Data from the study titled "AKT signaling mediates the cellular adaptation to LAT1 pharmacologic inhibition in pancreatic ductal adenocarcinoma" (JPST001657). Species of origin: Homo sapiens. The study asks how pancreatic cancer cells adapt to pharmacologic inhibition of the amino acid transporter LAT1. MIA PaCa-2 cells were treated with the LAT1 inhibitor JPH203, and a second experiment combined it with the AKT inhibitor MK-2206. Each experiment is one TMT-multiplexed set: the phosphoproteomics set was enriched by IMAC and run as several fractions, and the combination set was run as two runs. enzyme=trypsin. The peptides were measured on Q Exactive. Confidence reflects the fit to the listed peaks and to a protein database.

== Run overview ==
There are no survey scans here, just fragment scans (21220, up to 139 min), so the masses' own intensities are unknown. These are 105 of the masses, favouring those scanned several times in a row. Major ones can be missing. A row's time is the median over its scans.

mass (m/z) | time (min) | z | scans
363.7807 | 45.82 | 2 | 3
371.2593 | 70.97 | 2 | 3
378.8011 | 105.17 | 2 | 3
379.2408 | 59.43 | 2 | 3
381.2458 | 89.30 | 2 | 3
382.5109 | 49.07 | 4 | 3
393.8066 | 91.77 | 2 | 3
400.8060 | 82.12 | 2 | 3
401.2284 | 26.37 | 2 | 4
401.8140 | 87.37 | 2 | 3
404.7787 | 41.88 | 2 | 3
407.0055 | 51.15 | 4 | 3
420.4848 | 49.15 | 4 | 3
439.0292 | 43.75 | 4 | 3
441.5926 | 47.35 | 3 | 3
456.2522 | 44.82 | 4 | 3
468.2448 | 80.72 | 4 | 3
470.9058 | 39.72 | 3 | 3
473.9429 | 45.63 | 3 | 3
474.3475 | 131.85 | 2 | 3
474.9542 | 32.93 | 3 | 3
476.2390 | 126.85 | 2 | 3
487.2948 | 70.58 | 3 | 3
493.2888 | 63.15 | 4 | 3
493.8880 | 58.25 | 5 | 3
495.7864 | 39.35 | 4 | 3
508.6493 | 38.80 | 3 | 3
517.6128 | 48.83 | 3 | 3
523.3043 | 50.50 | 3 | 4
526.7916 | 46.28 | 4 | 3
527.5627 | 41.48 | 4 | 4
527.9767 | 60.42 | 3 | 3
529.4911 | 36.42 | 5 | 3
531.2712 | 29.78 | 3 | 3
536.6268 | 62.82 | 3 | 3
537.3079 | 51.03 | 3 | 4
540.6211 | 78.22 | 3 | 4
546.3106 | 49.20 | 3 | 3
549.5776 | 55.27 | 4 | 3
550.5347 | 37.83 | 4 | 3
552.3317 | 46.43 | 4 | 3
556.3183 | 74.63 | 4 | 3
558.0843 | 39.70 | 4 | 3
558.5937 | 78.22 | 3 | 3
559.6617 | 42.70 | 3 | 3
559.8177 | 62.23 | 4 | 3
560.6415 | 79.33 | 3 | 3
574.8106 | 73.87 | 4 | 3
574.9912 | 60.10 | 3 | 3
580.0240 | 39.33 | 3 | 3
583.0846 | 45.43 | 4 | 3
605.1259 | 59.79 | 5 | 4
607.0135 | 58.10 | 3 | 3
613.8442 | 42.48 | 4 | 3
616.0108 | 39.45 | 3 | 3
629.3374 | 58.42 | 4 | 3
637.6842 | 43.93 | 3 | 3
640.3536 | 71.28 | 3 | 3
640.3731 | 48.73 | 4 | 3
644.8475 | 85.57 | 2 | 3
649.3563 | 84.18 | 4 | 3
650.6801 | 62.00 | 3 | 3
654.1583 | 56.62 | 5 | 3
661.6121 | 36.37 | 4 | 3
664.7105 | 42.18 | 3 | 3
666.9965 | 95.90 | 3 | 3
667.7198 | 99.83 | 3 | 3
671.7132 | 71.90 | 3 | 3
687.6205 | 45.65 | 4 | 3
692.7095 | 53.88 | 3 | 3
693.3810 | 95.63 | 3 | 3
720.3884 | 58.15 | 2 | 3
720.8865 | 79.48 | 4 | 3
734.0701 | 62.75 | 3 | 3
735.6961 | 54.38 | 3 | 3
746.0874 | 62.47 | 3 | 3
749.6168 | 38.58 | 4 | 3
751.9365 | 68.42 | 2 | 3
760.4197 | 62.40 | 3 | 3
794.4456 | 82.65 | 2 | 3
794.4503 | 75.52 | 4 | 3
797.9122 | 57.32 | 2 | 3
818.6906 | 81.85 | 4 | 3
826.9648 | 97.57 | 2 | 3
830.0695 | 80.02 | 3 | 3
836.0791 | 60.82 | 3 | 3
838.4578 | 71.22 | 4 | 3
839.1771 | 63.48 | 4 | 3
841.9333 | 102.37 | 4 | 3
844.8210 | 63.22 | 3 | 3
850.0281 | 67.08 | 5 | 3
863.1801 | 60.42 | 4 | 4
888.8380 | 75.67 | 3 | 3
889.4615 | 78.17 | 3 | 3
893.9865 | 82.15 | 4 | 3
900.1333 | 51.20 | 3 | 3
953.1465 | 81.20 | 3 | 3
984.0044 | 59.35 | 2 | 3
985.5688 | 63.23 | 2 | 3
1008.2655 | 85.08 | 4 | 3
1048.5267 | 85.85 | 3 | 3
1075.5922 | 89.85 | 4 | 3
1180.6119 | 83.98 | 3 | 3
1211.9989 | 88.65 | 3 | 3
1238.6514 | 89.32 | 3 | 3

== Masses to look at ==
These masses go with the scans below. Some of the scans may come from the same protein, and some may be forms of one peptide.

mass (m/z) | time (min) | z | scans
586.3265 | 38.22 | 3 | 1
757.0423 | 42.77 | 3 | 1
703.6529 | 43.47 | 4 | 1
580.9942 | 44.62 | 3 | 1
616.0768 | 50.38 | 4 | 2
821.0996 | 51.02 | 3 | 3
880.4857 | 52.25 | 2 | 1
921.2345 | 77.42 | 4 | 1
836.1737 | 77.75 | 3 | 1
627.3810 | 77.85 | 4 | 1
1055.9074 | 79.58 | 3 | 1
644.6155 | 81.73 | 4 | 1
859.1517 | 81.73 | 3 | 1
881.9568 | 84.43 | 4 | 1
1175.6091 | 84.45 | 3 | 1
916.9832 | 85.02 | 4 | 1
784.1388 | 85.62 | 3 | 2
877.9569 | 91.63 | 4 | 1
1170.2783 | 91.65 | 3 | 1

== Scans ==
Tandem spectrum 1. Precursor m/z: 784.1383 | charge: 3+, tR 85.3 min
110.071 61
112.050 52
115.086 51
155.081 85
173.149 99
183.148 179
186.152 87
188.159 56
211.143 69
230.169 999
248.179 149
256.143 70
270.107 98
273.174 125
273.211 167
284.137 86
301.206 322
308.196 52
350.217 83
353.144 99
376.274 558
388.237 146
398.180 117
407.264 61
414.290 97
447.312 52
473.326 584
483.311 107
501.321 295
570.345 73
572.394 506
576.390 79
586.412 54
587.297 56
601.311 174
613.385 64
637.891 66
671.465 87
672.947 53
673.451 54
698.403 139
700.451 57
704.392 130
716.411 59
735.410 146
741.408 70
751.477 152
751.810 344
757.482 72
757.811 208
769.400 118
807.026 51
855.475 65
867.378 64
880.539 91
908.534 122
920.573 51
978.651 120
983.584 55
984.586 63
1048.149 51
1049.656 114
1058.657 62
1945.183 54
Peptide candidates:
  (+229.16)-ALSS(+79.97)AGPIPIRPPIVPVK(+229.16) [90%]
From: Protein MTSS 2 (MTSS2, Q765P7)
Peak assignments:
- 376.274: y1
- 572.394: y3
- 671.465: y4
- 978.651: y7
- 672.947: y10++
- 301.206: b1
- 414.290: b2
- 501.321: b3
- 735.410: b12++
- 483.311: b3-H2O
- 570.345: b4-H3PO4
- 698.403: b6-H3PO4
- 908.534: b8-H3PO4
- 637.891: b11-H3PO4++
- 273.211: a1
- 473.326: a3
- 751.477: p-H3PO4+++
- 155.081: int. GP
- 183.148: int. PI-CO
- 211.143: int. PI
- 308.196: int. PIP
- 407.264: int. PPIV
- 230.169: tag ion
- 673.451: y10++ isotope
- 751.810: p-H3PO4+++ isotope

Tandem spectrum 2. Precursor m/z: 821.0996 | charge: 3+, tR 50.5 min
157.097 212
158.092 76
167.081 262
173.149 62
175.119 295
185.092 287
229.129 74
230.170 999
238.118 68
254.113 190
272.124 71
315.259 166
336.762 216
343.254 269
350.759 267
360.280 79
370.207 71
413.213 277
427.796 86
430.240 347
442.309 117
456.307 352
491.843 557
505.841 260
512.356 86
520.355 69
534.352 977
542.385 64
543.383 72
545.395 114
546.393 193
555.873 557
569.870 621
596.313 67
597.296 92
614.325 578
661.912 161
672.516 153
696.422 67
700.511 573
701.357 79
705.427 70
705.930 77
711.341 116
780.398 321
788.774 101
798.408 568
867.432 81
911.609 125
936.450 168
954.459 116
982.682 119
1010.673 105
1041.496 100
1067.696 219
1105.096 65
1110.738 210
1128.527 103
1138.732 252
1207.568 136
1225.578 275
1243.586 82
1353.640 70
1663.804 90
Peptide candidates:
  (+229.16)-LK(+229.16)PGGVGAPSSSS(+79.97)PSPSPSAR [95%]
From: Symplekin (SYMPK, Q92797)
Peak assignments:
- 175.119: y1
- 430.240: y4
- 614.325: y6
- 701.357: y7
- 798.408: y8
- 343.254: b1
- 700.511: b2
- 350.759: b2++
- 427.796: b4++
- 911.609: b5
- 456.307: b5++
- 1010.673: b6
- 505.841: b6++
- 1067.696: b7
- 534.352: b7++
- 1138.732: b8
- 569.870: b8++
- 661.912: b10++
- 705.427: b11++
- 158.092: y1-NH3
- 229.129: y2-NH3
- 413.213: y4-NH3
- 596.313: y6-H2O
- 597.296: y6-NH3
- 780.398: y8-H2O
- 867.432: y9-H3PO4
- 954.459: y10-H3PO4
- 1041.496: y11-H3PO4
- 1128.527: y12-H3PO4
- 1225.578: y13-H3PO4
- 1353.640: y15-H3PO4
- 1663.804: y19-H3PO4
- 696.422: b11-H2O++
- 315.259: a1
- 672.516: a2
- 982.682: a6
- 1110.738: a8
- 157.097: int. GV
- 167.081: int. PS-H2O
- 185.092: int. PS
- 254.113: int. PSS-H2O
- 272.124: int. PSS
- 230.170: tag ion
- 705.930: b11++ isotope

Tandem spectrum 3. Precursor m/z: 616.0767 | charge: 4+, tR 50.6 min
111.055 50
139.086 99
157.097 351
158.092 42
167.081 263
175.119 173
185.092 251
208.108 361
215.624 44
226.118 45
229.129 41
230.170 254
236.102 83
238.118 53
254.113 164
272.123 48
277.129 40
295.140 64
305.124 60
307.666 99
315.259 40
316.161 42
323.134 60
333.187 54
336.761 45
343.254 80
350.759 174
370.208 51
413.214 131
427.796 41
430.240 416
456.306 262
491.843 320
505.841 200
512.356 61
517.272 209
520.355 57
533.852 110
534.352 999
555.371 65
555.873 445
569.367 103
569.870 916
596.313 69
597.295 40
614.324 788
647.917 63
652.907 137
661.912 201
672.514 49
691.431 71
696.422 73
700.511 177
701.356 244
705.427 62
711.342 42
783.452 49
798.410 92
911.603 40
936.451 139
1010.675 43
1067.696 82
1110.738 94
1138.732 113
The same neutral mass as scan 2, at another charge and at about the same time. Recurring here: that scan's b8++, b10++, b11++, y1, y4, y6, y7 and y8.
Peptide candidates:
  (+229.16)-LK(+229.16)PGGVGAPSSSS(+79.97)PSPSPSAR [60%]
  (+229.16)-LK(+229.16)PGGVGAPSS(+79.97)SSPSPSPSAR [15%]
  (+229.16)-LK(+229.16)PGGVGAPSSS(+79.97)SPSPSPSAR [10%]
  (+229.16)-LK(+229.16)PGGVGAPS(+79.97)SSSPSPSPSAR [10%]
The peaks do not settle the modification site.
From: Symplekin (SYMPK, Q92797)
Peak assignments under the best match:
- 175.119: y1
- 333.187: y3
- 430.240: y4
- 215.624: y4++
- 517.272: y5
- 614.324: y6
- 307.666: y6++
- 701.356: y7
- 798.410: y8
- 343.254: b1
- 700.511: b2
- 350.759: b2++
- 427.796: b4++
- 911.603: b5
- 456.306: b5++
- 1010.675: b6
- 505.841: b6++
- 1067.696: b7
- 534.352: b7++
- 1138.732: b8
- 569.870: b8++
- 661.912: b10++
- 705.427: b11++
- 158.092: y1-NH3
- 229.129: y2-NH3
- 316.161: y3-NH3
- 413.214: y4-NH3
- 596.313: y6-H2O
- 597.295: y6-NH3
- 652.907: b10-H2O++
- 696.422: b11-H2O++
- 783.452: b13-H3PO4++
- 315.259: a1
- 672.514: a2
- 1110.738: a8
- 157.097: int. GV
- 167.081: int. PS-H2O
- 185.092: int. PS
- 226.118: int. GAP
- 254.113: int. PSS-H2O
- 272.123: int. PSS
- 230.170: tag ion

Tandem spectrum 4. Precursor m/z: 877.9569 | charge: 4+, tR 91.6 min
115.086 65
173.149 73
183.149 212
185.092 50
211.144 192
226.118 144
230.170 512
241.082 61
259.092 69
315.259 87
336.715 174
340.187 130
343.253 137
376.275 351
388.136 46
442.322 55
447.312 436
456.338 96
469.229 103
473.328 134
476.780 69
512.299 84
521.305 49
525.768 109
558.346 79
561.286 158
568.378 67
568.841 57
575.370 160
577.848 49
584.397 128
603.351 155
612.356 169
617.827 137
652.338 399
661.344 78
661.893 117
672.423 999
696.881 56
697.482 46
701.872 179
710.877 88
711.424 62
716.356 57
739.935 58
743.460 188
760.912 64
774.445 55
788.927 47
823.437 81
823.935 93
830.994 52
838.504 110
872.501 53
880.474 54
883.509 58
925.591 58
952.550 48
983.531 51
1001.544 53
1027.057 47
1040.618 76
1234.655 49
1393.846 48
Peptide candidates:
  (+229.16)-RLS(+79.97)AQGQAISVVGSLSSMSPLEEEAPQAK(+229.16) [98%]
From: Symplekin (SYMPK, Q92797)
Peak assignments:
- 376.275: y1
- 447.312: y2
- 575.370: y3
- 672.423: y4
- 336.715: y4++
- 743.460: y5
- 872.501: y6
- 1001.544: y7
- 525.768: b7++
- 561.286: b8++
- 1234.655: b9
- 617.827: b9++
- 661.344: b10++
- 710.877: b11++
- 788.927: b13++
- 558.346: y3-NH3
- 983.531: y7-H2O
- 568.378: b3-H3PO4
- 952.550: b7-H3PO4
- 476.780: b7-H3PO4++
- 512.299: b8-H3PO4++
- 568.841: b9-H3PO4++
- 612.356: b10-H3PO4++
- 652.338: b10-H2O++
- 661.893: b11-H3PO4++
- 701.872: b11-H2O++
- 711.424: b12-H3PO4++
- 739.935: b13-H3PO4++
- 823.437: b14-H2O++
- 880.474: b15-NH3++
- 883.509: b16-H3PO4++
- 183.149: int. PL-CO
- 185.092: int. SP
- 211.144: int. PL
- 226.118: int. PQ
- 241.082: int. EE-H2O
- 259.092: int. EE
- 340.187: int. PLE
- 388.136: int. EEE
- 469.229: int. PLEE
- 230.170: tag ion
- 823.935: b14-H2O++ isotope

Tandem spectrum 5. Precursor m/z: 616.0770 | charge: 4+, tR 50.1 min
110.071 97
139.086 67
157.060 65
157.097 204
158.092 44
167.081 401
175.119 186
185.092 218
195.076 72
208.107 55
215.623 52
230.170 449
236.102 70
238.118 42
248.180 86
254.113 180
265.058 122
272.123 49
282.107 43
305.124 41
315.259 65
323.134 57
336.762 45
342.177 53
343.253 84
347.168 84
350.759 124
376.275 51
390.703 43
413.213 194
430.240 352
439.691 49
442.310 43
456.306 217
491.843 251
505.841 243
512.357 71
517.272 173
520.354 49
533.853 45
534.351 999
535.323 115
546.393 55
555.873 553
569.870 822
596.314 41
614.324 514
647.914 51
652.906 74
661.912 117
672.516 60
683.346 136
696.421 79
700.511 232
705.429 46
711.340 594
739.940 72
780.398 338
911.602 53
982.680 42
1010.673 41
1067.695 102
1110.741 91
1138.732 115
The same neutral mass as scan 2, at another charge and at about the same time. A modification may sit on another residue here, which would move the fragments between the two sites. Shared peaks include scan 2's b7++, b8, b8++, b10++, b11++, y1, y4 and y6.
Peptide candidates:
  (+229.16)-LK(+229.16)PGGVGAPSSSSPS(+79.97)PSPSAR [99%]
From: Symplekin (SYMPK, Q92797)
Peak assignments:
- 175.119: y1
- 430.240: y4
- 215.623: y4++
- 517.272: y5
- 614.324: y6
- 439.691: y8++
- 343.253: b1
- 700.511: b2
- 350.759: b2++
- 911.602: b5
- 456.306: b5++
- 1010.673: b6
- 505.841: b6++
- 1067.695: b7
- 534.351: b7++
- 1138.732: b8
- 569.870: b8++
- 661.912: b10++
- 705.429: b11++
- 158.092: y1-NH3
- 413.213: y4-NH3
- 596.314: y6-H2O
- 683.346: y7-H3PO4
- 342.177: y7-H3PO4++
- 780.398: y8-H3PO4
- 390.703: y8-H3PO4++
- 652.906: b10-H2O++
- 696.421: b11-H2O++
- 739.940: b12-H2O++
- 315.259: a1
- 672.516: a2
- 982.680: a6
- 1110.741: a8
- 157.097: int. GV
- 167.081: int. PS-H2O
- 185.092: int. PS
- 254.113: int. PSS-H2O
- 265.058: int. PS(+79.97)
- 272.123: int. PSS
- 230.170: tag ion

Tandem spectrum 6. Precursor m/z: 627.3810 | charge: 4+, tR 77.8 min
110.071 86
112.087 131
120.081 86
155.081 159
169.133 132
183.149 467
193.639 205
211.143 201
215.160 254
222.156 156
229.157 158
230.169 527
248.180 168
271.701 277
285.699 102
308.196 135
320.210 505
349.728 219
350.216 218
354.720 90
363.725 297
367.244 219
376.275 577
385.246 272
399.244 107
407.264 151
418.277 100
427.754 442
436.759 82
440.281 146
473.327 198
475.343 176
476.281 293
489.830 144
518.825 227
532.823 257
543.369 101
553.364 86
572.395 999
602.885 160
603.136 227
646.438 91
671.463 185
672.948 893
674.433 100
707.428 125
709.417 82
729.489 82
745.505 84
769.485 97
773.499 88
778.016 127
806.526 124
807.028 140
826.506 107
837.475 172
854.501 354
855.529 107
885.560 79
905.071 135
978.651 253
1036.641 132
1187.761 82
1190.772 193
Relative to scan 1, this peptide measures about 156.10 Da heavier. Recurring here: that scan's y1, y3, y4, y7 and y10++.
Peptide candidates:
  (+229.16)-RALS(+79.97)SAGPIPIRPPIVPVK(+229.16) [98%]
From: Protein MTSS 2 (MTSS2, Q765P7)
Peak assignments:
- 376.275: y1
- 475.343: y2
- 572.395: y3
- 671.463: y4
- 978.651: y7
- 489.830: y7++
- 672.948: y10++
- 729.489: y11++
- 778.016: y12++
- 806.526: y13++
- 885.560: y15++
- 193.639: b1++
- 229.157: b2++
- 285.699: b3++
- 440.281: b2-NH3
- 553.364: b3-NH3
- 320.210: b4-H3PO4++
- 363.725: b5-H3PO4++
- 399.244: b6-H3PO4++
- 854.501: b7-H3PO4
- 427.754: b7-H3PO4++
- 476.281: b8-H3PO4++
- 532.823: b9-H3PO4++
- 602.885: p-H3PO4++++
- 155.081: int. GP
- 183.149: int. PI-CO
- 211.143: int. PI
- 308.196: int. PIP
- 367.244: int. PIR
- 407.264: int. PPIV
- 674.433: int. PIPIRP
- 112.087: imm R-NH3
- 230.169: tag ion
- 603.136: p-H3PO4++++ isotope
- 807.028: y13++ isotope

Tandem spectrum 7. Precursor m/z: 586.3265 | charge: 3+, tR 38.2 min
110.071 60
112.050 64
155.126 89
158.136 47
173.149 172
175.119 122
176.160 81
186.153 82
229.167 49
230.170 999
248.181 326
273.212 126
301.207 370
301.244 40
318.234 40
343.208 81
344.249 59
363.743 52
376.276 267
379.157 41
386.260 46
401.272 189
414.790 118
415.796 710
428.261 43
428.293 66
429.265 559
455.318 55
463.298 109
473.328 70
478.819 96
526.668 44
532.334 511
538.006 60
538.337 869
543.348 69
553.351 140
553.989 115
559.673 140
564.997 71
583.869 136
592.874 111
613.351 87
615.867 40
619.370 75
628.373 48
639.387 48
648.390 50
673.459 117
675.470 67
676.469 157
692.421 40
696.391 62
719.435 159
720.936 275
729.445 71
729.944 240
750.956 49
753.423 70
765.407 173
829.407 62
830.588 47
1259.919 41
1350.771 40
Peptide candidates:
  (+229.16)-AQPSM(+15.99)S(+79.97)PK(+229.16)K(+229.16) [98%]
From: Cytoplasmic 60S subunit biogenesis factor ZNF622 (ZNF622, Q969S3)
Peak assignments:
- 376.276: y1
- 830.588: y3
- 415.796: y3++
- 301.207: b1
- 429.265: b2
- 613.351: b4
- 615.867: y7-H3PO4++
- 696.391: b5-CH4SO
- 829.407: b6-H3PO4
- 273.212: a1
- 401.272: a2
- 564.997: p-CH4SO+++
- 230.170: tag ion

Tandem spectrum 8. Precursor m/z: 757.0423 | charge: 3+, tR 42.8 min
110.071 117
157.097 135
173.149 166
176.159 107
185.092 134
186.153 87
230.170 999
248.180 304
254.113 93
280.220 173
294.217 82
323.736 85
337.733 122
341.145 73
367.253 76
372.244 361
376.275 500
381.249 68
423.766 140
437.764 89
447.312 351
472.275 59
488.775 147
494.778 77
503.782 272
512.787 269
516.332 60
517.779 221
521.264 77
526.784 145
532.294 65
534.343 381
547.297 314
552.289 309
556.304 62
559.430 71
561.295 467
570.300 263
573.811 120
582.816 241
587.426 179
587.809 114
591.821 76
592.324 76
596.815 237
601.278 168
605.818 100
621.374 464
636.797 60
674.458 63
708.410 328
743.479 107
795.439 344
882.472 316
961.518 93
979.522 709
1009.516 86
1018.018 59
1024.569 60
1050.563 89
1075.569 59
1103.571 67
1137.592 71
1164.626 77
Peptide candidates:
  (+229.16)-K(+229.16)SS(+79.97)MC(+57.02)SAPSSSSSAK(+229.16) [98%]
From: Protein MTSS 2 (MTSS2, Q765P7)
Peak assignments:
- 376.275: y1
- 447.312: y2
- 534.343: y3
- 621.374: y4
- 708.410: y5
- 795.439: y6
- 882.472: y7
- 979.522: y8
- 1050.563: y9
- 1137.592: y10
- 587.426: b1
- 294.217: b1++
- 674.458: b2
- 337.733: b2++
- 516.332: y3-H2O
- 961.518: y8-H2O
- 743.479: b3-H3PO4
- 372.244: b3-H3PO4++
- 437.764: b4-H3PO4++
- 517.779: b5-H3PO4++
- 561.295: b6-H3PO4++
- 601.278: b6-H2O++
- 596.815: b7-H3PO4++
- 636.797: b7-H2O++
- 559.430: a1
- 157.097: int. PS-CO
- 185.092: int. PS
- 230.170: tag ion

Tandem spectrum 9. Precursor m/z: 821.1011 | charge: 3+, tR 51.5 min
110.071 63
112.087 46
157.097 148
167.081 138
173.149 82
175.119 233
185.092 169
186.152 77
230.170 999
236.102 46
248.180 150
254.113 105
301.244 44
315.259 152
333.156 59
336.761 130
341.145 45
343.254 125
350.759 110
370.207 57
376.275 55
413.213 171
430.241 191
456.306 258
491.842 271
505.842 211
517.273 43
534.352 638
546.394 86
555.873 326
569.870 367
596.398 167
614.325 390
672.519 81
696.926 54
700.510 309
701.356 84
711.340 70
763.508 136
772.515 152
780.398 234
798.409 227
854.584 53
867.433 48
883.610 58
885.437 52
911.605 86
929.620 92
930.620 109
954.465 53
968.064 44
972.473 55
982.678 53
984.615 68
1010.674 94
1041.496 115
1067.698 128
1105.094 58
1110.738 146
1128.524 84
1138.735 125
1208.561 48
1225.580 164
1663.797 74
Same neutral mass as scan 5, at another charge. A modification may sit on another residue here, which would move the fragments between the two sites. Shared peaks include scan 5's b7, b7++, b8, b8++, y1, y4, y5 and y6.
Peptide candidates:
  (+229.16)-LK(+229.16)PGGVGAPSS(+79.97)SSPSPSPSAR [55%]
  (+229.16)-LK(+229.16)PGGVGAPSSSS(+79.97)PSPSPSAR [20%]
  (+229.16)-LK(+229.16)PGGVGAPSSS(+79.97)SPSPSPSAR [15%]
  (+229.16)-LK(+229.16)PGGVGAPS(+79.97)SSSPSPSPSAR [5%]
The peaks do not settle the modification site.
From: Symplekin (SYMPK, Q92797)
Peak assignments under the best match:
- 175.119: y1
- 430.241: y4
- 517.273: y5
- 614.325: y6
- 701.356: y7
- 798.409: y8
- 885.437: y9
- 972.473: y10
- 343.254: b1
- 700.510: b2
- 350.759: b2++
- 854.584: b4
- 911.605: b5
- 456.306: b5++
- 1010.674: b6
- 505.842: b6++
- 1067.698: b7
- 534.352: b7++
- 1138.735: b8
- 569.870: b8++
- 413.213: y4-NH3
- 780.398: y8-H2O
- 867.433: y9-H2O
- 954.465: y10-H2O
- 1041.496: y11-H3PO4
- 1128.524: y12-H3PO4
- 1225.580: y13-H3PO4
- 1663.797: y19-H3PO4
- 315.259: a1
- 672.519: a2
- 883.610: a5
- 982.678: a6
- 1110.738: a8
- 157.097: int. GV
- 167.081: int. PS-H2O
- 185.092: int. PS
- 112.087: imm R-NH3
- 230.170: tag ion

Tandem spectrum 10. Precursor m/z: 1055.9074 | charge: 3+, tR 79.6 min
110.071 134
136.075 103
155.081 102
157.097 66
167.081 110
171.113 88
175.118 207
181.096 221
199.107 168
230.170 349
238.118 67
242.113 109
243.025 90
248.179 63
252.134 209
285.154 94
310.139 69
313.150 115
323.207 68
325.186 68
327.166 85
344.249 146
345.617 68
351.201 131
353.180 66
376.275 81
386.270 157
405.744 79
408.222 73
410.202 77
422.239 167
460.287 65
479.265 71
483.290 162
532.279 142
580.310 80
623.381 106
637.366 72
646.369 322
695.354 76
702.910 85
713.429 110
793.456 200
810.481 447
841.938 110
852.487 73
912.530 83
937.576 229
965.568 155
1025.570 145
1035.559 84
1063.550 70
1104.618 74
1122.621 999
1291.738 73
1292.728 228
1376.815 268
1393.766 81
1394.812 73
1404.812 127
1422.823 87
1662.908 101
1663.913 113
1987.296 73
Peptide candidates:
  (+229.16)-RPAS(+79.97)TAGLPTAGLPTATGLPSGAPPGVATIR as its M+1 isotope [60%]
  (+229.16)-RPAST(+79.97)AGLPTAGLPTATGLPSGAPPGVATIR as its M+1 isotope [30%]
The peaks do not settle the modification site.
From: Protein MTSS 2 (MTSS2, Q765P7)
Peak assignments under the best match:
- 175.118: y1
- 460.287: y4
- 713.429: y7
- 810.481: y8
- 405.744: y8++
- 1025.570: y11
- 1122.621: y12
- 1292.728: y14
- 1393.766: y15
- 1662.908: y18
- 386.270: b1
- 1063.550: b8
- 532.279: b8++
- 695.354: b12++
- 793.456: y8-NH3
- 1104.618: y12-H2O
- 623.381: b4-H3PO4
- 852.487: b7-H3PO4
- 965.568: b8-H3PO4
- 483.290: b8-H3PO4++
- 1291.738: b12-H3PO4
- 646.369: b12-H3PO4++
- 1404.812: b13-H3PO4
- 702.910: b13-H3PO4++
- 841.938: b15-H2O++
- 155.081: int. PG
- 157.097: int. GV
- 171.113: int. GL
- 181.096: int. PT-H2O
- 199.107: int. PT
- 242.113: int. PSG
- 252.134: int. PPG
- 313.150: int. PSGA
- 325.186: int. PGVA
- 327.166: int. PTAG
- 351.201: int. PPGV
- 410.202: int. PSGAP
- 422.239: int. PPGVA
- 230.170: tag ion
- 1663.913: y18 isotope

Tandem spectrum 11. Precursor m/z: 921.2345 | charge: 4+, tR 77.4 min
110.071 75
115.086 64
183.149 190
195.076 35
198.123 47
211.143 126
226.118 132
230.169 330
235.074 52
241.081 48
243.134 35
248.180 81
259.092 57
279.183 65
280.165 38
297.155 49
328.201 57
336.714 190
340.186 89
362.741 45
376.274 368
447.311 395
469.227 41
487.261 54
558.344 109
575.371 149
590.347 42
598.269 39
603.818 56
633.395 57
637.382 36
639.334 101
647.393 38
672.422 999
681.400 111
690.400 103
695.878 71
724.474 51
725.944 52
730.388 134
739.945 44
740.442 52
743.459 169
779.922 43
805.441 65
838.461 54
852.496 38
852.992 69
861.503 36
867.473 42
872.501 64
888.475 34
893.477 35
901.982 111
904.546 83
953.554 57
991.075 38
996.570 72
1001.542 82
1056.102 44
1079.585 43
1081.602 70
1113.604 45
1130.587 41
Peptide candidates:
  (+229.16)-RRLS(+79.97)AQGQAISVVGSLSSM(+15.99)SPLEEEAPQAK(+229.16) as its M+1 isotope [99%]
From: Symplekin (SYMPK, Q92797)
Peak assignments:
- 376.274: y1
- 447.311: y2
- 575.371: y3
- 672.422: y4
- 336.714: y4++
- 743.459: y5
- 872.501: y6
- 1001.542: y7
- 1130.587: y8
- 603.818: b8++
- 639.334: b9++
- 695.878: b10++
- 838.461: b13++
- 558.344: y3-NH3
- 328.201: y4-NH3++
- 724.474: b4-H3PO4
- 362.741: b4-H3PO4++
- 590.347: b9-H3PO4++
- 690.400: b11-H3PO4++
- 730.388: b11-H2O++
- 739.945: b12-H3PO4++
- 779.922: b12-H2O++
- 861.503: b15-H3PO4++
- 901.982: b15-NH3++
- 183.149: int. PL-CO
- 198.123: int. PQ-CO
- 211.143: int. PL
- 226.118: int. PQ
- 235.074: int. SM(+15.99)
- 241.081: int. EE-H2O
- 243.134: int. LE
- 259.092: int. EE
- 297.155: int. APQ
- 340.186: int. PLE
- 469.227: int. PLEE
- 598.269: int. PLEEE
- 230.169: tag ion
- 740.442: b12-H3PO4++ isotope

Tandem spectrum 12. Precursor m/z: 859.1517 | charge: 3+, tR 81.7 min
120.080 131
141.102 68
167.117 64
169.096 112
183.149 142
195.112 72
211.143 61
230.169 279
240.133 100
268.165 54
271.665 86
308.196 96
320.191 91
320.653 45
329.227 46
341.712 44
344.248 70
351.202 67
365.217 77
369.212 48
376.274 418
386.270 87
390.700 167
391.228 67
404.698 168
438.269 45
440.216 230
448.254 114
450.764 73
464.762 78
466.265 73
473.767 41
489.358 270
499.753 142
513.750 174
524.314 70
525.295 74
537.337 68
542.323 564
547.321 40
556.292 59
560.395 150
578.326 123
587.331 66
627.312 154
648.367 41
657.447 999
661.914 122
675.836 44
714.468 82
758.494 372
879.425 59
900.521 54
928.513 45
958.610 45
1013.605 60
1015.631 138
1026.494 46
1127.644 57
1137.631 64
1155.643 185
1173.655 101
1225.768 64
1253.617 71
Peptide candidates:
  (+229.16)-RSS(+79.97)PAAFINPPIGTVTPALK(+229.16) [75%]
  (+229.16)-RS(+79.97)SPAAFINPPIGTVTPALK(+229.16) [20%]
The peaks do not settle the modification site.
From: Polymerase delta-interacting protein 3 (POLDIP3, Q9BY77)
Peak assignments under the best match:
- 376.274: y1
- 489.358: y2
- 560.395: y3
- 657.447: y4
- 329.227: y4++
- 758.494: y5
- 958.610: y7
- 1015.631: y8
- 1225.768: y10
- 661.914: y11++
- 386.270: b1
- 320.653: b3++
- 404.698: b5++
- 879.425: b6
- 440.216: b6++
- 1026.494: b7
- 513.750: b7++
- 1253.617: b9
- 627.312: b9++
- 675.836: b10++
- 542.323: b3-H3PO4
- 271.665: b3-H3PO4++
- 320.191: b4-H3PO4++
- 391.228: b6-H3PO4++
- 928.513: b7-H3PO4
- 464.762: b7-H3PO4++
- 1155.643: b9-H3PO4
- 578.326: b9-H3PO4++
- 141.102: int. PA-CO
- 167.117: int. PP-CO
- 169.096: int. PA
- 183.149: int. PI-CO
- 195.112: int. PP
- 211.143: int. PI
- 240.133: int. PAA
- 268.165: int. PIG
- 308.196: int. PPI
- 365.217: int. PPIG
- 369.212: int. PIGT
- 466.265: int. PPIGT
- 120.080: imm F
- 230.169: tag ion

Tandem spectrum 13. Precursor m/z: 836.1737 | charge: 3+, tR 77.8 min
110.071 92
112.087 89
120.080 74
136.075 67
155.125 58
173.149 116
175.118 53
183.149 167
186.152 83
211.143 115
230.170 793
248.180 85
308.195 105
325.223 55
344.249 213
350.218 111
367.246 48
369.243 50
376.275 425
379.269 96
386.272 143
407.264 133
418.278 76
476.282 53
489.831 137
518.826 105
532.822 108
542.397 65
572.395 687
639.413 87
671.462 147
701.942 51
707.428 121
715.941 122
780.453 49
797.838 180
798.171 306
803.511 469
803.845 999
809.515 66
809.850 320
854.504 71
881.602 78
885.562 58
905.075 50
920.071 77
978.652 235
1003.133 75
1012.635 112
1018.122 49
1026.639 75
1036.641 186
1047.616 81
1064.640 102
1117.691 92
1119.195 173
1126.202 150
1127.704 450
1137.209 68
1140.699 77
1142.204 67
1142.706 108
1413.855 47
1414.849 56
The same neutral mass as scan 6, in a different charge state and at about the same time. Recurring here: that scan's y1, y3, y4, y7, y7++ and y15++.
Peptide candidates:
  (+229.16)-RALS(+79.97)SAGPIPIRPPIVPVK(+229.16) [85%]
  (+229.16)-RALSS(+79.97)AGPIPIRPPIVPVK(+229.16) [10%]
The peaks do not settle the modification site.
From: Protein MTSS 2 (MTSS2, Q765P7)
Peak assignments under the best match:
- 376.275: y1
- 572.395: y3
- 671.462: y4
- 881.602: y6
- 978.652: y7
- 489.831: y7++
- 885.562: y15++
- 386.272: b1
- 920.071: y16-H3PO4++
- 639.413: b4-H3PO4
- 854.504: b7-H3PO4
- 476.282: b8-H3PO4++
- 1064.640: b9-H3PO4
- 532.822: b9-H3PO4++
- 715.941: b12-H3PO4++
- 542.397: a3
- 803.511: p-H3PO4+++
- 308.195: int. PIP
- 367.246: int. PIR
- 407.264: int. PPIV
- 112.087: imm R-NH3
- 230.170: tag ion
- 803.845: p-H3PO4+++ isotope

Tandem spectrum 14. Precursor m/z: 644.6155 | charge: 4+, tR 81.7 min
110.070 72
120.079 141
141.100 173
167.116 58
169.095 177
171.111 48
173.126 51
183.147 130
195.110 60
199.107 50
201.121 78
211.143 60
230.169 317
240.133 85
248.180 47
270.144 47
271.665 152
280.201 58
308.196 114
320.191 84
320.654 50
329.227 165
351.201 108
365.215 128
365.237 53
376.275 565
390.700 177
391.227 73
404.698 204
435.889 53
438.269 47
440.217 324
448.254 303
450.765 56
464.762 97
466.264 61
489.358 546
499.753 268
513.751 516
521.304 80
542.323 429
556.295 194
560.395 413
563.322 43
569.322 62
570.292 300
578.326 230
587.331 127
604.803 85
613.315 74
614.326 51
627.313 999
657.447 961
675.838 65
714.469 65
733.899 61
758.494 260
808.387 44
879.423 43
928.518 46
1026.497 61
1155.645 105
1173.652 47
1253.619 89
Peptide candidates:
  (+229.16)-RSS(+79.97)PAAFINPPIGTVTPALK(+229.16) [80%]
  (+229.16)-RS(+79.97)SPAAFINPPIGTVTPALK(+229.16) [20%]
The peaks do not settle the modification site.
From: Polymerase delta-interacting protein 3 (POLDIP3, Q9BY77)
Peak assignments under the best match:
- 376.275: y1
- 489.358: y2
- 560.395: y3
- 657.447: y4
- 329.227: y4++
- 758.494: y5
- 320.654: b3++
- 808.387: b5
- 404.698: b5++
- 879.423: b6
- 440.217: b6++
- 1026.497: b7
- 513.751: b7++
- 570.292: b8++
- 1253.619: b9
- 627.313: b9++
- 675.838: b10++
- 542.323: b3-H3PO4
- 271.665: b3-H3PO4++
- 320.191: b4-H3PO4++
- 391.227: b6-H3PO4++
- 928.518: b7-H3PO4
- 464.762: b7-H3PO4++
- 521.304: b8-H3PO4++
- 1155.645: b9-H3PO4
- 578.326: b9-H3PO4++
- 141.100: int. PA-CO
- 167.116: int. PP-CO
- 169.095: int. PA
- 171.111: int. IG
- 173.126: int. TV-CO
- 183.147: int. PI-CO
- 195.110: int. PP
- 199.107: int. TP
- 201.121: int. TV
- 211.143: int. PI
- 240.133: int. PAA
- 270.144: int. TPA
- 308.196: int. PPI
- 365.215: int. PPIG
- 466.264: int. PPIGT
- 614.326: int. PAAFIN
- 120.079: imm F
- 230.169: tag ion

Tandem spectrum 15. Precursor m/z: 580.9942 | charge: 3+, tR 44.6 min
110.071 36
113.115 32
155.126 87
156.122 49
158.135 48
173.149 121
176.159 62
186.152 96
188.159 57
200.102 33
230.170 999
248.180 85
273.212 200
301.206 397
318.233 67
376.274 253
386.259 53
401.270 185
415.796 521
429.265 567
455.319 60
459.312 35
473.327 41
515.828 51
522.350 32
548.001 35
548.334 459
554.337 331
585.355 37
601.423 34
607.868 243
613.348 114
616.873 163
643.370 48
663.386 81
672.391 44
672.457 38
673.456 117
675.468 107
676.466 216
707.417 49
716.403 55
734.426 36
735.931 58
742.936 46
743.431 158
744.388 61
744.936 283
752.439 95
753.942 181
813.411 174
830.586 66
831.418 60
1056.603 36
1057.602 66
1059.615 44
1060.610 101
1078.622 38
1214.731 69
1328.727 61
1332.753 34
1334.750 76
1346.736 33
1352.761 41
Relative to scan 7, this peptide measures about 16.00 Da lighter. Shared peaks include scan 7's b1, b2, b4, y1, y3 and y3++.
Peptide candidates:
  (+229.16)-AQPSMS(+79.97)PK(+229.16)K(+229.16) [99%]
From: Cytoplasmic 60S subunit biogenesis factor ZNF622 (ZNF622, Q969S3)
Peak assignments:
- 376.274: y1
- 830.586: y3
- 415.796: y3++
- 301.206: b1
- 429.265: b2
- 613.348: b4
- 744.388: b5
- 515.828: y5-H3PO4++
- 1214.731: y7-H3PO4
- 607.868: y7-H3PO4++
- 813.411: b6-H3PO4
- 273.212: a1
- 401.270: a2
- 585.355: a4
- 548.334: p-H3PO4+++
- 455.319: int. PK(+229.16)
- 230.170: tag ion

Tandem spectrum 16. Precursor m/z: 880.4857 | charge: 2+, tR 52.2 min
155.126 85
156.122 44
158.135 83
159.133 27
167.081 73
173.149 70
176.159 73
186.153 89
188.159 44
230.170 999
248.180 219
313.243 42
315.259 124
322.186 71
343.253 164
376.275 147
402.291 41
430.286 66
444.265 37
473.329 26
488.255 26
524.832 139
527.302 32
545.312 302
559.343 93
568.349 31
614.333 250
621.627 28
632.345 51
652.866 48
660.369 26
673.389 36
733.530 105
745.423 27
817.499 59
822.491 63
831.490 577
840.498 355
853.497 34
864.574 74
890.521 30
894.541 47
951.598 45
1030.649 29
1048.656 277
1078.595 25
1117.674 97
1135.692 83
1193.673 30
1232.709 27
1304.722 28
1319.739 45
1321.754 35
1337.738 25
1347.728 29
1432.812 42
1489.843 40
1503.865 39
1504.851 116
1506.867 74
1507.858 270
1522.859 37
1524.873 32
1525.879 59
Peptide candidates:
  (+229.16)-LSDS(+79.97)PSMK(+229.16)K(+229.16) [99%]
From: Polymerase delta-interacting protein 3 (POLDIP3, Q9BY77)
Peak assignments:
- 376.275: y1
- 733.530: y2
- 864.574: y3
- 951.598: y4
- 1048.656: y5
- 524.832: y5++
- 343.253: b1
- 430.286: b2
- 545.312: b3
- 1030.649: y5-H2O
- 1117.674: y6-H3PO4
- 559.343: y6-H3PO4++
- 1232.709: y7-H3PO4
- 1319.739: y8-H3PO4
- 660.369: y8-H3PO4++
- 527.302: b3-H2O
- 614.333: b4-H3PO4
- 315.259: a1
- 402.291: a2
- 831.490: p-H3PO4++
- 673.389: int. PSMK(+229.16)
- 230.170: tag ion

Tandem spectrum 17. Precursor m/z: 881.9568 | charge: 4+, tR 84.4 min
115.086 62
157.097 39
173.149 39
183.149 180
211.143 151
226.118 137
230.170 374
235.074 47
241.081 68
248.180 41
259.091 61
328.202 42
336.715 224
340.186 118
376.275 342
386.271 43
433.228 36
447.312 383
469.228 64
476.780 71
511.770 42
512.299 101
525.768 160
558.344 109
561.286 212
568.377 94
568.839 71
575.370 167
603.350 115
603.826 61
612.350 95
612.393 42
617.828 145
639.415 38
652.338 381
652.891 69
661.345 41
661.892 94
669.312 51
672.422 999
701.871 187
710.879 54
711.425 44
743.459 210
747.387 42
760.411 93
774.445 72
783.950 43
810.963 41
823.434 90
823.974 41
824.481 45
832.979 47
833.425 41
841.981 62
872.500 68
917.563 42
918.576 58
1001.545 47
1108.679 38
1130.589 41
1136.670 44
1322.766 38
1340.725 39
Compared with scan 4, the neutral mass is about 16.00 Da heavier. Recurring here: scan 4's y1, y2, y3, y4, y4++, y5, y6 and y7.
Peptide candidates:
  (+229.16)-RLS(+79.97)AQGQAISVVGSLSSM(+15.99)SPLEEEAPQAK(+229.16) [99%]
From: Symplekin (SYMPK, Q92797)
Peak assignments:
- 376.275: y1
- 447.312: y2
- 575.370: y3
- 672.422: y4
- 336.715: y4++
- 743.459: y5
- 872.500: y6
- 1001.545: y7
- 1130.589: y8
- 1340.725: y10
- 386.271: b1
- 433.228: b5++
- 525.768: b7++
- 561.286: b8++
- 617.828: b9++
- 661.345: b10++
- 710.879: b11++
- 760.411: b12++
- 558.344: y3-NH3
- 328.202: y4-NH3++
- 568.377: b3-H3PO4
- 639.415: b4-H3PO4
- 476.780: b7-H3PO4++
- 512.299: b8-H3PO4++
- 1136.670: b9-H3PO4
- 568.839: b9-H3PO4++
- 612.350: b10-H3PO4++
- 652.338: b10-H2O++
- 1322.766: b11-H3PO4
- 661.892: b11-H3PO4++
- 701.871: b11-H2O++
- 711.425: b12-H3PO4++
- 823.434: b14-H2O++
- 157.097: int. VG
- 183.149: int. PL-CO
- 211.143: int. PL
- 226.118: int. PQ
- 235.074: int. SM(+15.99)
- 241.081: int. EE-H2O
- 259.091: int. EE
- 340.186: int. PLE
- 469.228: int. PLEE
- 669.312: int. PLEEEA
- 230.170: tag ion

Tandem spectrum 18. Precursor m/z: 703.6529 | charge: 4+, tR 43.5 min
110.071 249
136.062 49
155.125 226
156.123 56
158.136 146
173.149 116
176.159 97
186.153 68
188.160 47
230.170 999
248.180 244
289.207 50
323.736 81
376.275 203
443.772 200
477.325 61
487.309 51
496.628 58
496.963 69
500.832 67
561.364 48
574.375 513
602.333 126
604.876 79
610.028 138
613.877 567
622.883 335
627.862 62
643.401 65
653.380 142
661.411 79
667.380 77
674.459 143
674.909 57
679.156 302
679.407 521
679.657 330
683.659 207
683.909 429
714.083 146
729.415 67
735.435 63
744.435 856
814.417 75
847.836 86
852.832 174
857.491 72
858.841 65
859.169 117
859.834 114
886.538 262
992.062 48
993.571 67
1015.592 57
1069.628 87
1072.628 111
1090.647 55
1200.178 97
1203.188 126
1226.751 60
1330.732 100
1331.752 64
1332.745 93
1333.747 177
Peptide candidates:
  (+229.16)-SK(+229.16)PDEK(+229.16)DPEK(+229.16)S(+79.97)PTK(+229.16) [99%]
From: Probable E3 ubiquitin-protein ligase HECTD4 (HECTD4, Q9Y4D8)
Peak assignments:
- 376.275: y1
- 477.325: y2
- 574.375: y3
- 674.459: b2
- 886.538: b4
- 443.772: b4++
- 1015.592: b5
- 744.435: b7++
- 496.628: b7+++
- 857.491: b9++
- 643.401: y4-H3PO4
- 500.832: y5-H3PO4++
- 1226.751: y7-H3PO4
- 613.877: y7-H3PO4++
- 735.435: b7-H2O++
- 289.207: a1
- 679.156: p-H3PO4++++
- 602.333: int. DEK(+229.16)
- 814.417: int. PDEK(+229.16)D
- 230.170: tag ion
- 496.963: b7+++ isotope
- 679.407: p-H3PO4++++ isotope
- 679.657: p-H3PO4++++ 2nd isotope

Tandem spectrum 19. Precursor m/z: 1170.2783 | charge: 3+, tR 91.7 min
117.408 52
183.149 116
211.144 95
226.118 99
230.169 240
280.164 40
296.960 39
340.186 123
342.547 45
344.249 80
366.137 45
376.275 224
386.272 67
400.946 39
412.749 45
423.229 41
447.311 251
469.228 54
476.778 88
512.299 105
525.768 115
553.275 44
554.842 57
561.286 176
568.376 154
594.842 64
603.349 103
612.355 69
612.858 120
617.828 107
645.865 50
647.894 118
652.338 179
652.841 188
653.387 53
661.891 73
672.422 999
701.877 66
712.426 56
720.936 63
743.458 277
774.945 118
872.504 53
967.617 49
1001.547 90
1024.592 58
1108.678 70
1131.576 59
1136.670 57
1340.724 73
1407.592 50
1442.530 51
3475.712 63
Same neutral mass as scan 4, at another charge and at about the same time. The peaks in common include scan 4's b8++, b9++, y1, y2, y4, y5, y6 and y7.
Peptide candidates:
  (+229.16)-RLS(+79.97)AQGQAISVVGSLSSMSPLEEEAPQAK(+229.16) [99%]
From: Symplekin (SYMPK, Q92797)
Peak assignments:
- 376.275: y1
- 447.311: y2
- 672.422: y4
- 743.458: y5
- 872.504: y6
- 1001.547: y7
- 1340.724: y10
- 386.272: b1
- 525.768: b7++
- 561.286: b8++
- 617.828: b9++
- 568.376: b3-H3PO4
- 412.749: b6-H3PO4++
- 476.778: b7-H3PO4++
- 512.299: b8-H3PO4++
- 1136.670: b9-H3PO4
- 612.355: b10-H3PO4++
- 652.338: b10-H2O++
- 661.891: b11-H3PO4++
- 701.877: b11-H2O++
- 183.149: int. PL-CO
- 211.144: int. PL
- 226.118: int. PQ
- 340.186: int. PLE
- 469.228: int. PLEE
- 230.169: tag ion
- 652.841: b10-H2O++ isotope

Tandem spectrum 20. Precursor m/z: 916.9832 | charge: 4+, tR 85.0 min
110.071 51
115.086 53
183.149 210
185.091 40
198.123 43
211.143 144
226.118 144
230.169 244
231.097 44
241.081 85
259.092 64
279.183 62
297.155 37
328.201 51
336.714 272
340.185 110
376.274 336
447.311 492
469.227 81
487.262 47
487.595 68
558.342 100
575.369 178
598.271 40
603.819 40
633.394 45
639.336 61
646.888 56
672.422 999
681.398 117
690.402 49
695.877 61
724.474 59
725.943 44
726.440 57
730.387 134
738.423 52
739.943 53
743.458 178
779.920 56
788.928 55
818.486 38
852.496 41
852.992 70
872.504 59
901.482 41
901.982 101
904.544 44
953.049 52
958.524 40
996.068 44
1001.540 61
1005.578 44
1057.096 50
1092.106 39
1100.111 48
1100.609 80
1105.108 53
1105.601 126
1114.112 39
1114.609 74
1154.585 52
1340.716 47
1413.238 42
Against scan 19, this peptide measures about 156.09 Da heavier. The peaks in common include that scan's y1, y2, y4, y5, y6, y7 and y10. Moved by the same mass, divided by the ion's charge: scan 19's b7++ to 603.819 (b8++ here), b8++ to 639.336 (b9++ here), b9++ to 695.877 (b10++ here).
Peptide candidates:
  (+229.16)-RRLS(+79.97)AQGQAISVVGSLSSMSPLEEEAPQAK(+229.16) [90%]
From: Symplekin (SYMPK, Q92797)
Peak assignments:
- 376.274: y1
- 447.311: y2
- 575.369: y3
- 672.422: y4
- 336.714: y4++
- 743.458: y5
- 872.504: y6
- 1001.540: y7
- 1340.716: y10
- 603.819: b8++
- 639.336: b9++
- 695.877: b10++
- 788.928: b12++
- 558.342: y3-NH3
- 328.201: y4-NH3++
- 1413.238: y26-H2O++
- 724.474: b4-H3PO4
- 646.888: b10-H3PO4++
- 690.402: b11-H3PO4++
- 730.387: b11-H2O++
- 739.943: b12-H3PO4++
- 779.920: b12-H2O++
- 901.482: b15-H2O++
- 901.982: b15-NH3++
- 958.524: b16-NH3++
- 1114.112: b20-H3PO4++
- 1154.585: b20-NH3++
- 183.149: int. PL-CO
- 185.091: int. SP
- 198.123: int. PQ-CO
- 211.143: int. PL
- 226.118: int. PQ
- 231.097: int. EE-CO
- 241.081: int. EE-H2O
- 259.092: int. EE
- 297.155: int. APQ
- 340.185: int. PLE
- 469.227: int. PLEE
- 598.271: int. PLEEE
- 230.169: tag ion
- 1114.609: b20-H3PO4++ isotope

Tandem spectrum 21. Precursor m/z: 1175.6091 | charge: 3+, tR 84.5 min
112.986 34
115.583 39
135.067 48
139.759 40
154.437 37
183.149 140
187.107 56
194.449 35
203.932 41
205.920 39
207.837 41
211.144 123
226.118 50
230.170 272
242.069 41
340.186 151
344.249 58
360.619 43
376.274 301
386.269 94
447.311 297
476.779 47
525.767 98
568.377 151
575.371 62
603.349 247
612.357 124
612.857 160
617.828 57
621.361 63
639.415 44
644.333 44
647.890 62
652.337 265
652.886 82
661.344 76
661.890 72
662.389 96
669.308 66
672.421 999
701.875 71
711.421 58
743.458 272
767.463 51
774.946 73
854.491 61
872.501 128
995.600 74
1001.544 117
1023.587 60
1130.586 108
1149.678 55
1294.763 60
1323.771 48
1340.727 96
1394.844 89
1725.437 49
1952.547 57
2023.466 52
Same neutral mass as scan 17, at another charge and at about the same time. Shared peaks include that scan's y2, y3, y4, y5, y6, y7, y8 and y10.
Peptide candidates:
  (+229.16)-RLS(+79.97)AQGQAISVVGSLSSM(+15.99)SPLEEEAPQAK(+229.16) [99%]
From: Symplekin (SYMPK, Q92797)
Peak assignments:
- 376.274: y1
- 447.311: y2
- 575.371: y3
- 672.421: y4
- 743.458: y5
- 872.501: y6
- 1001.544: y7
- 1130.586: y8
- 1340.727: y10
- 386.269: b1
- 525.767: b7++
- 617.828: b9++
- 661.344: b10++
- 854.491: y6-H2O
- 568.377: b3-H3PO4
- 639.415: b4-H3PO4
- 476.779: b7-H3PO4++
- 1023.587: b8-H3PO4
- 612.357: b10-H3PO4++
- 652.337: b10-H2O++
- 661.890: b11-H3PO4++
- 701.875: b11-H2O++
- 711.421: b12-H3PO4++
- 183.149: int. PL-CO
- 187.107: int. SV
- 211.144: int. PL
- 226.118: int. PQ
- 340.186: int. PLE
- 669.308: int. PLEEEA
- 230.170: tag ion
- 612.857: b10-H3PO4++ isotope
- 662.389: b11-H3PO4++ isotope

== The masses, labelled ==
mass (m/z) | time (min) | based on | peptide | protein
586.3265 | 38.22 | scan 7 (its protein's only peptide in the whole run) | (+229.16)-AQPSM(+15.99)S(+79.97)PK(+229.16)K(+229.16) | ZNF622 (rests on one peptide)
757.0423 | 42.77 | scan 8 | (+229.16)-K(+229.16)SS(+79.97)MC(+57.02)SAPSSSSSAK(+229.16) | MTSS2
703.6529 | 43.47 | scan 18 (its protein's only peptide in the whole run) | (+229.16)-SK(+229.16)PDEK(+229.16)DPEK(+229.16)S(+79.97)PTK(+229.16) | HECTD4 (rests on one peptide)
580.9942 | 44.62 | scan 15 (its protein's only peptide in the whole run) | (+229.16)-AQPSMS(+79.97)PK(+229.16)K(+229.16) | ZNF622 (rests on one peptide)
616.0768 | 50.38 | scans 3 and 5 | (+229.16)-LK(+229.16)PGGVGAPSSSSPS(+79.97)PSPSAR | SYMPK
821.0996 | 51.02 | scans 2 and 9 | (+229.16)-LK(+229.16)PGGVGAPSSSS(+79.97)PSPSPSAR | SYMPK
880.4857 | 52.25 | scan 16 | (+229.16)-LSDS(+79.97)PSMK(+229.16)K(+229.16) | POLDIP3
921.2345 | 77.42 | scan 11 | (+229.16)-RRLS(+79.97)AQGQAISVVGSLSSM(+15.99)SPLEEEAPQAK(+229.16) as its M+1 isotope | SYMPK
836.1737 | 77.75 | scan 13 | (+229.16)-RALS(+79.97)SAGPIPIRPPIVPVK(+229.16) (site uncertain) | MTSS2
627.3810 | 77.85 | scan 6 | (+229.16)-RALS(+79.97)SAGPIPIRPPIVPVK(+229.16) | MTSS2
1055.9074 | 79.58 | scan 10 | (+229.16)-RPAS(+79.97)TAGLPTAGLPTATGLPSGAPPGVATIR as its M+1 isotope (site uncertain) | MTSS2
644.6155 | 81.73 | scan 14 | (+229.16)-RSS(+79.97)PAAFINPPIGTVTPALK(+229.16) (site uncertain) | POLDIP3
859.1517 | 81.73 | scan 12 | (+229.16)-RSS(+79.97)PAAFINPPIGTVTPALK(+229.16) (site uncertain) | POLDIP3
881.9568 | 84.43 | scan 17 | (+229.16)-RLS(+79.97)AQGQAISVVGSLSSM(+15.99)SPLEEEAPQAK(+229.16) | SYMPK
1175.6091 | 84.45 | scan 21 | (+229.16)-RLS(+79.97)AQGQAISVVGSLSSM(+15.99)SPLEEEAPQAK(+229.16) | SYMPK
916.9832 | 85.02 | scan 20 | (+229.16)-RRLS(+79.97)AQGQAISVVGSLSSMSPLEEEAPQAK(+229.16) | SYMPK
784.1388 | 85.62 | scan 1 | (+229.16)-ALSS(+79.97)AGPIPIRPPIVPVK(+229.16) | MTSS2
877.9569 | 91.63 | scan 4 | (+229.16)-RLS(+79.97)AQGQAISVVGSLSSMSPLEEEAPQAK(+229.16) | SYMPK
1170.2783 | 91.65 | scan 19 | (+229.16)-RLS(+79.97)AQGQAISVVGSLSSMSPLEEEAPQAK(+229.16) | SYMPK

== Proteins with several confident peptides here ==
- Scans 1, 6, 8, 10 and 13: 4 peptides of Protein MTSS 2 (MTSS2, Q765P7). These scans cover residues 272-286, 535-565 and 576-594 of its 747 residues.
- Scans 2, 3, 4, 5, 9, 11, 17, 19, 20 and 21: 3 peptides of Symplekin (SYMPK, Q92797). These scans cover residues 491-520 and 1159-1179 of its 1274 residues.
- Scans 12, 14 and 16: 2 peptides of Polymerase delta-interacting protein 3 (POLDIP3, Q9BY77). These scans cover residues 125-144 and 365-373 of its 421 residues.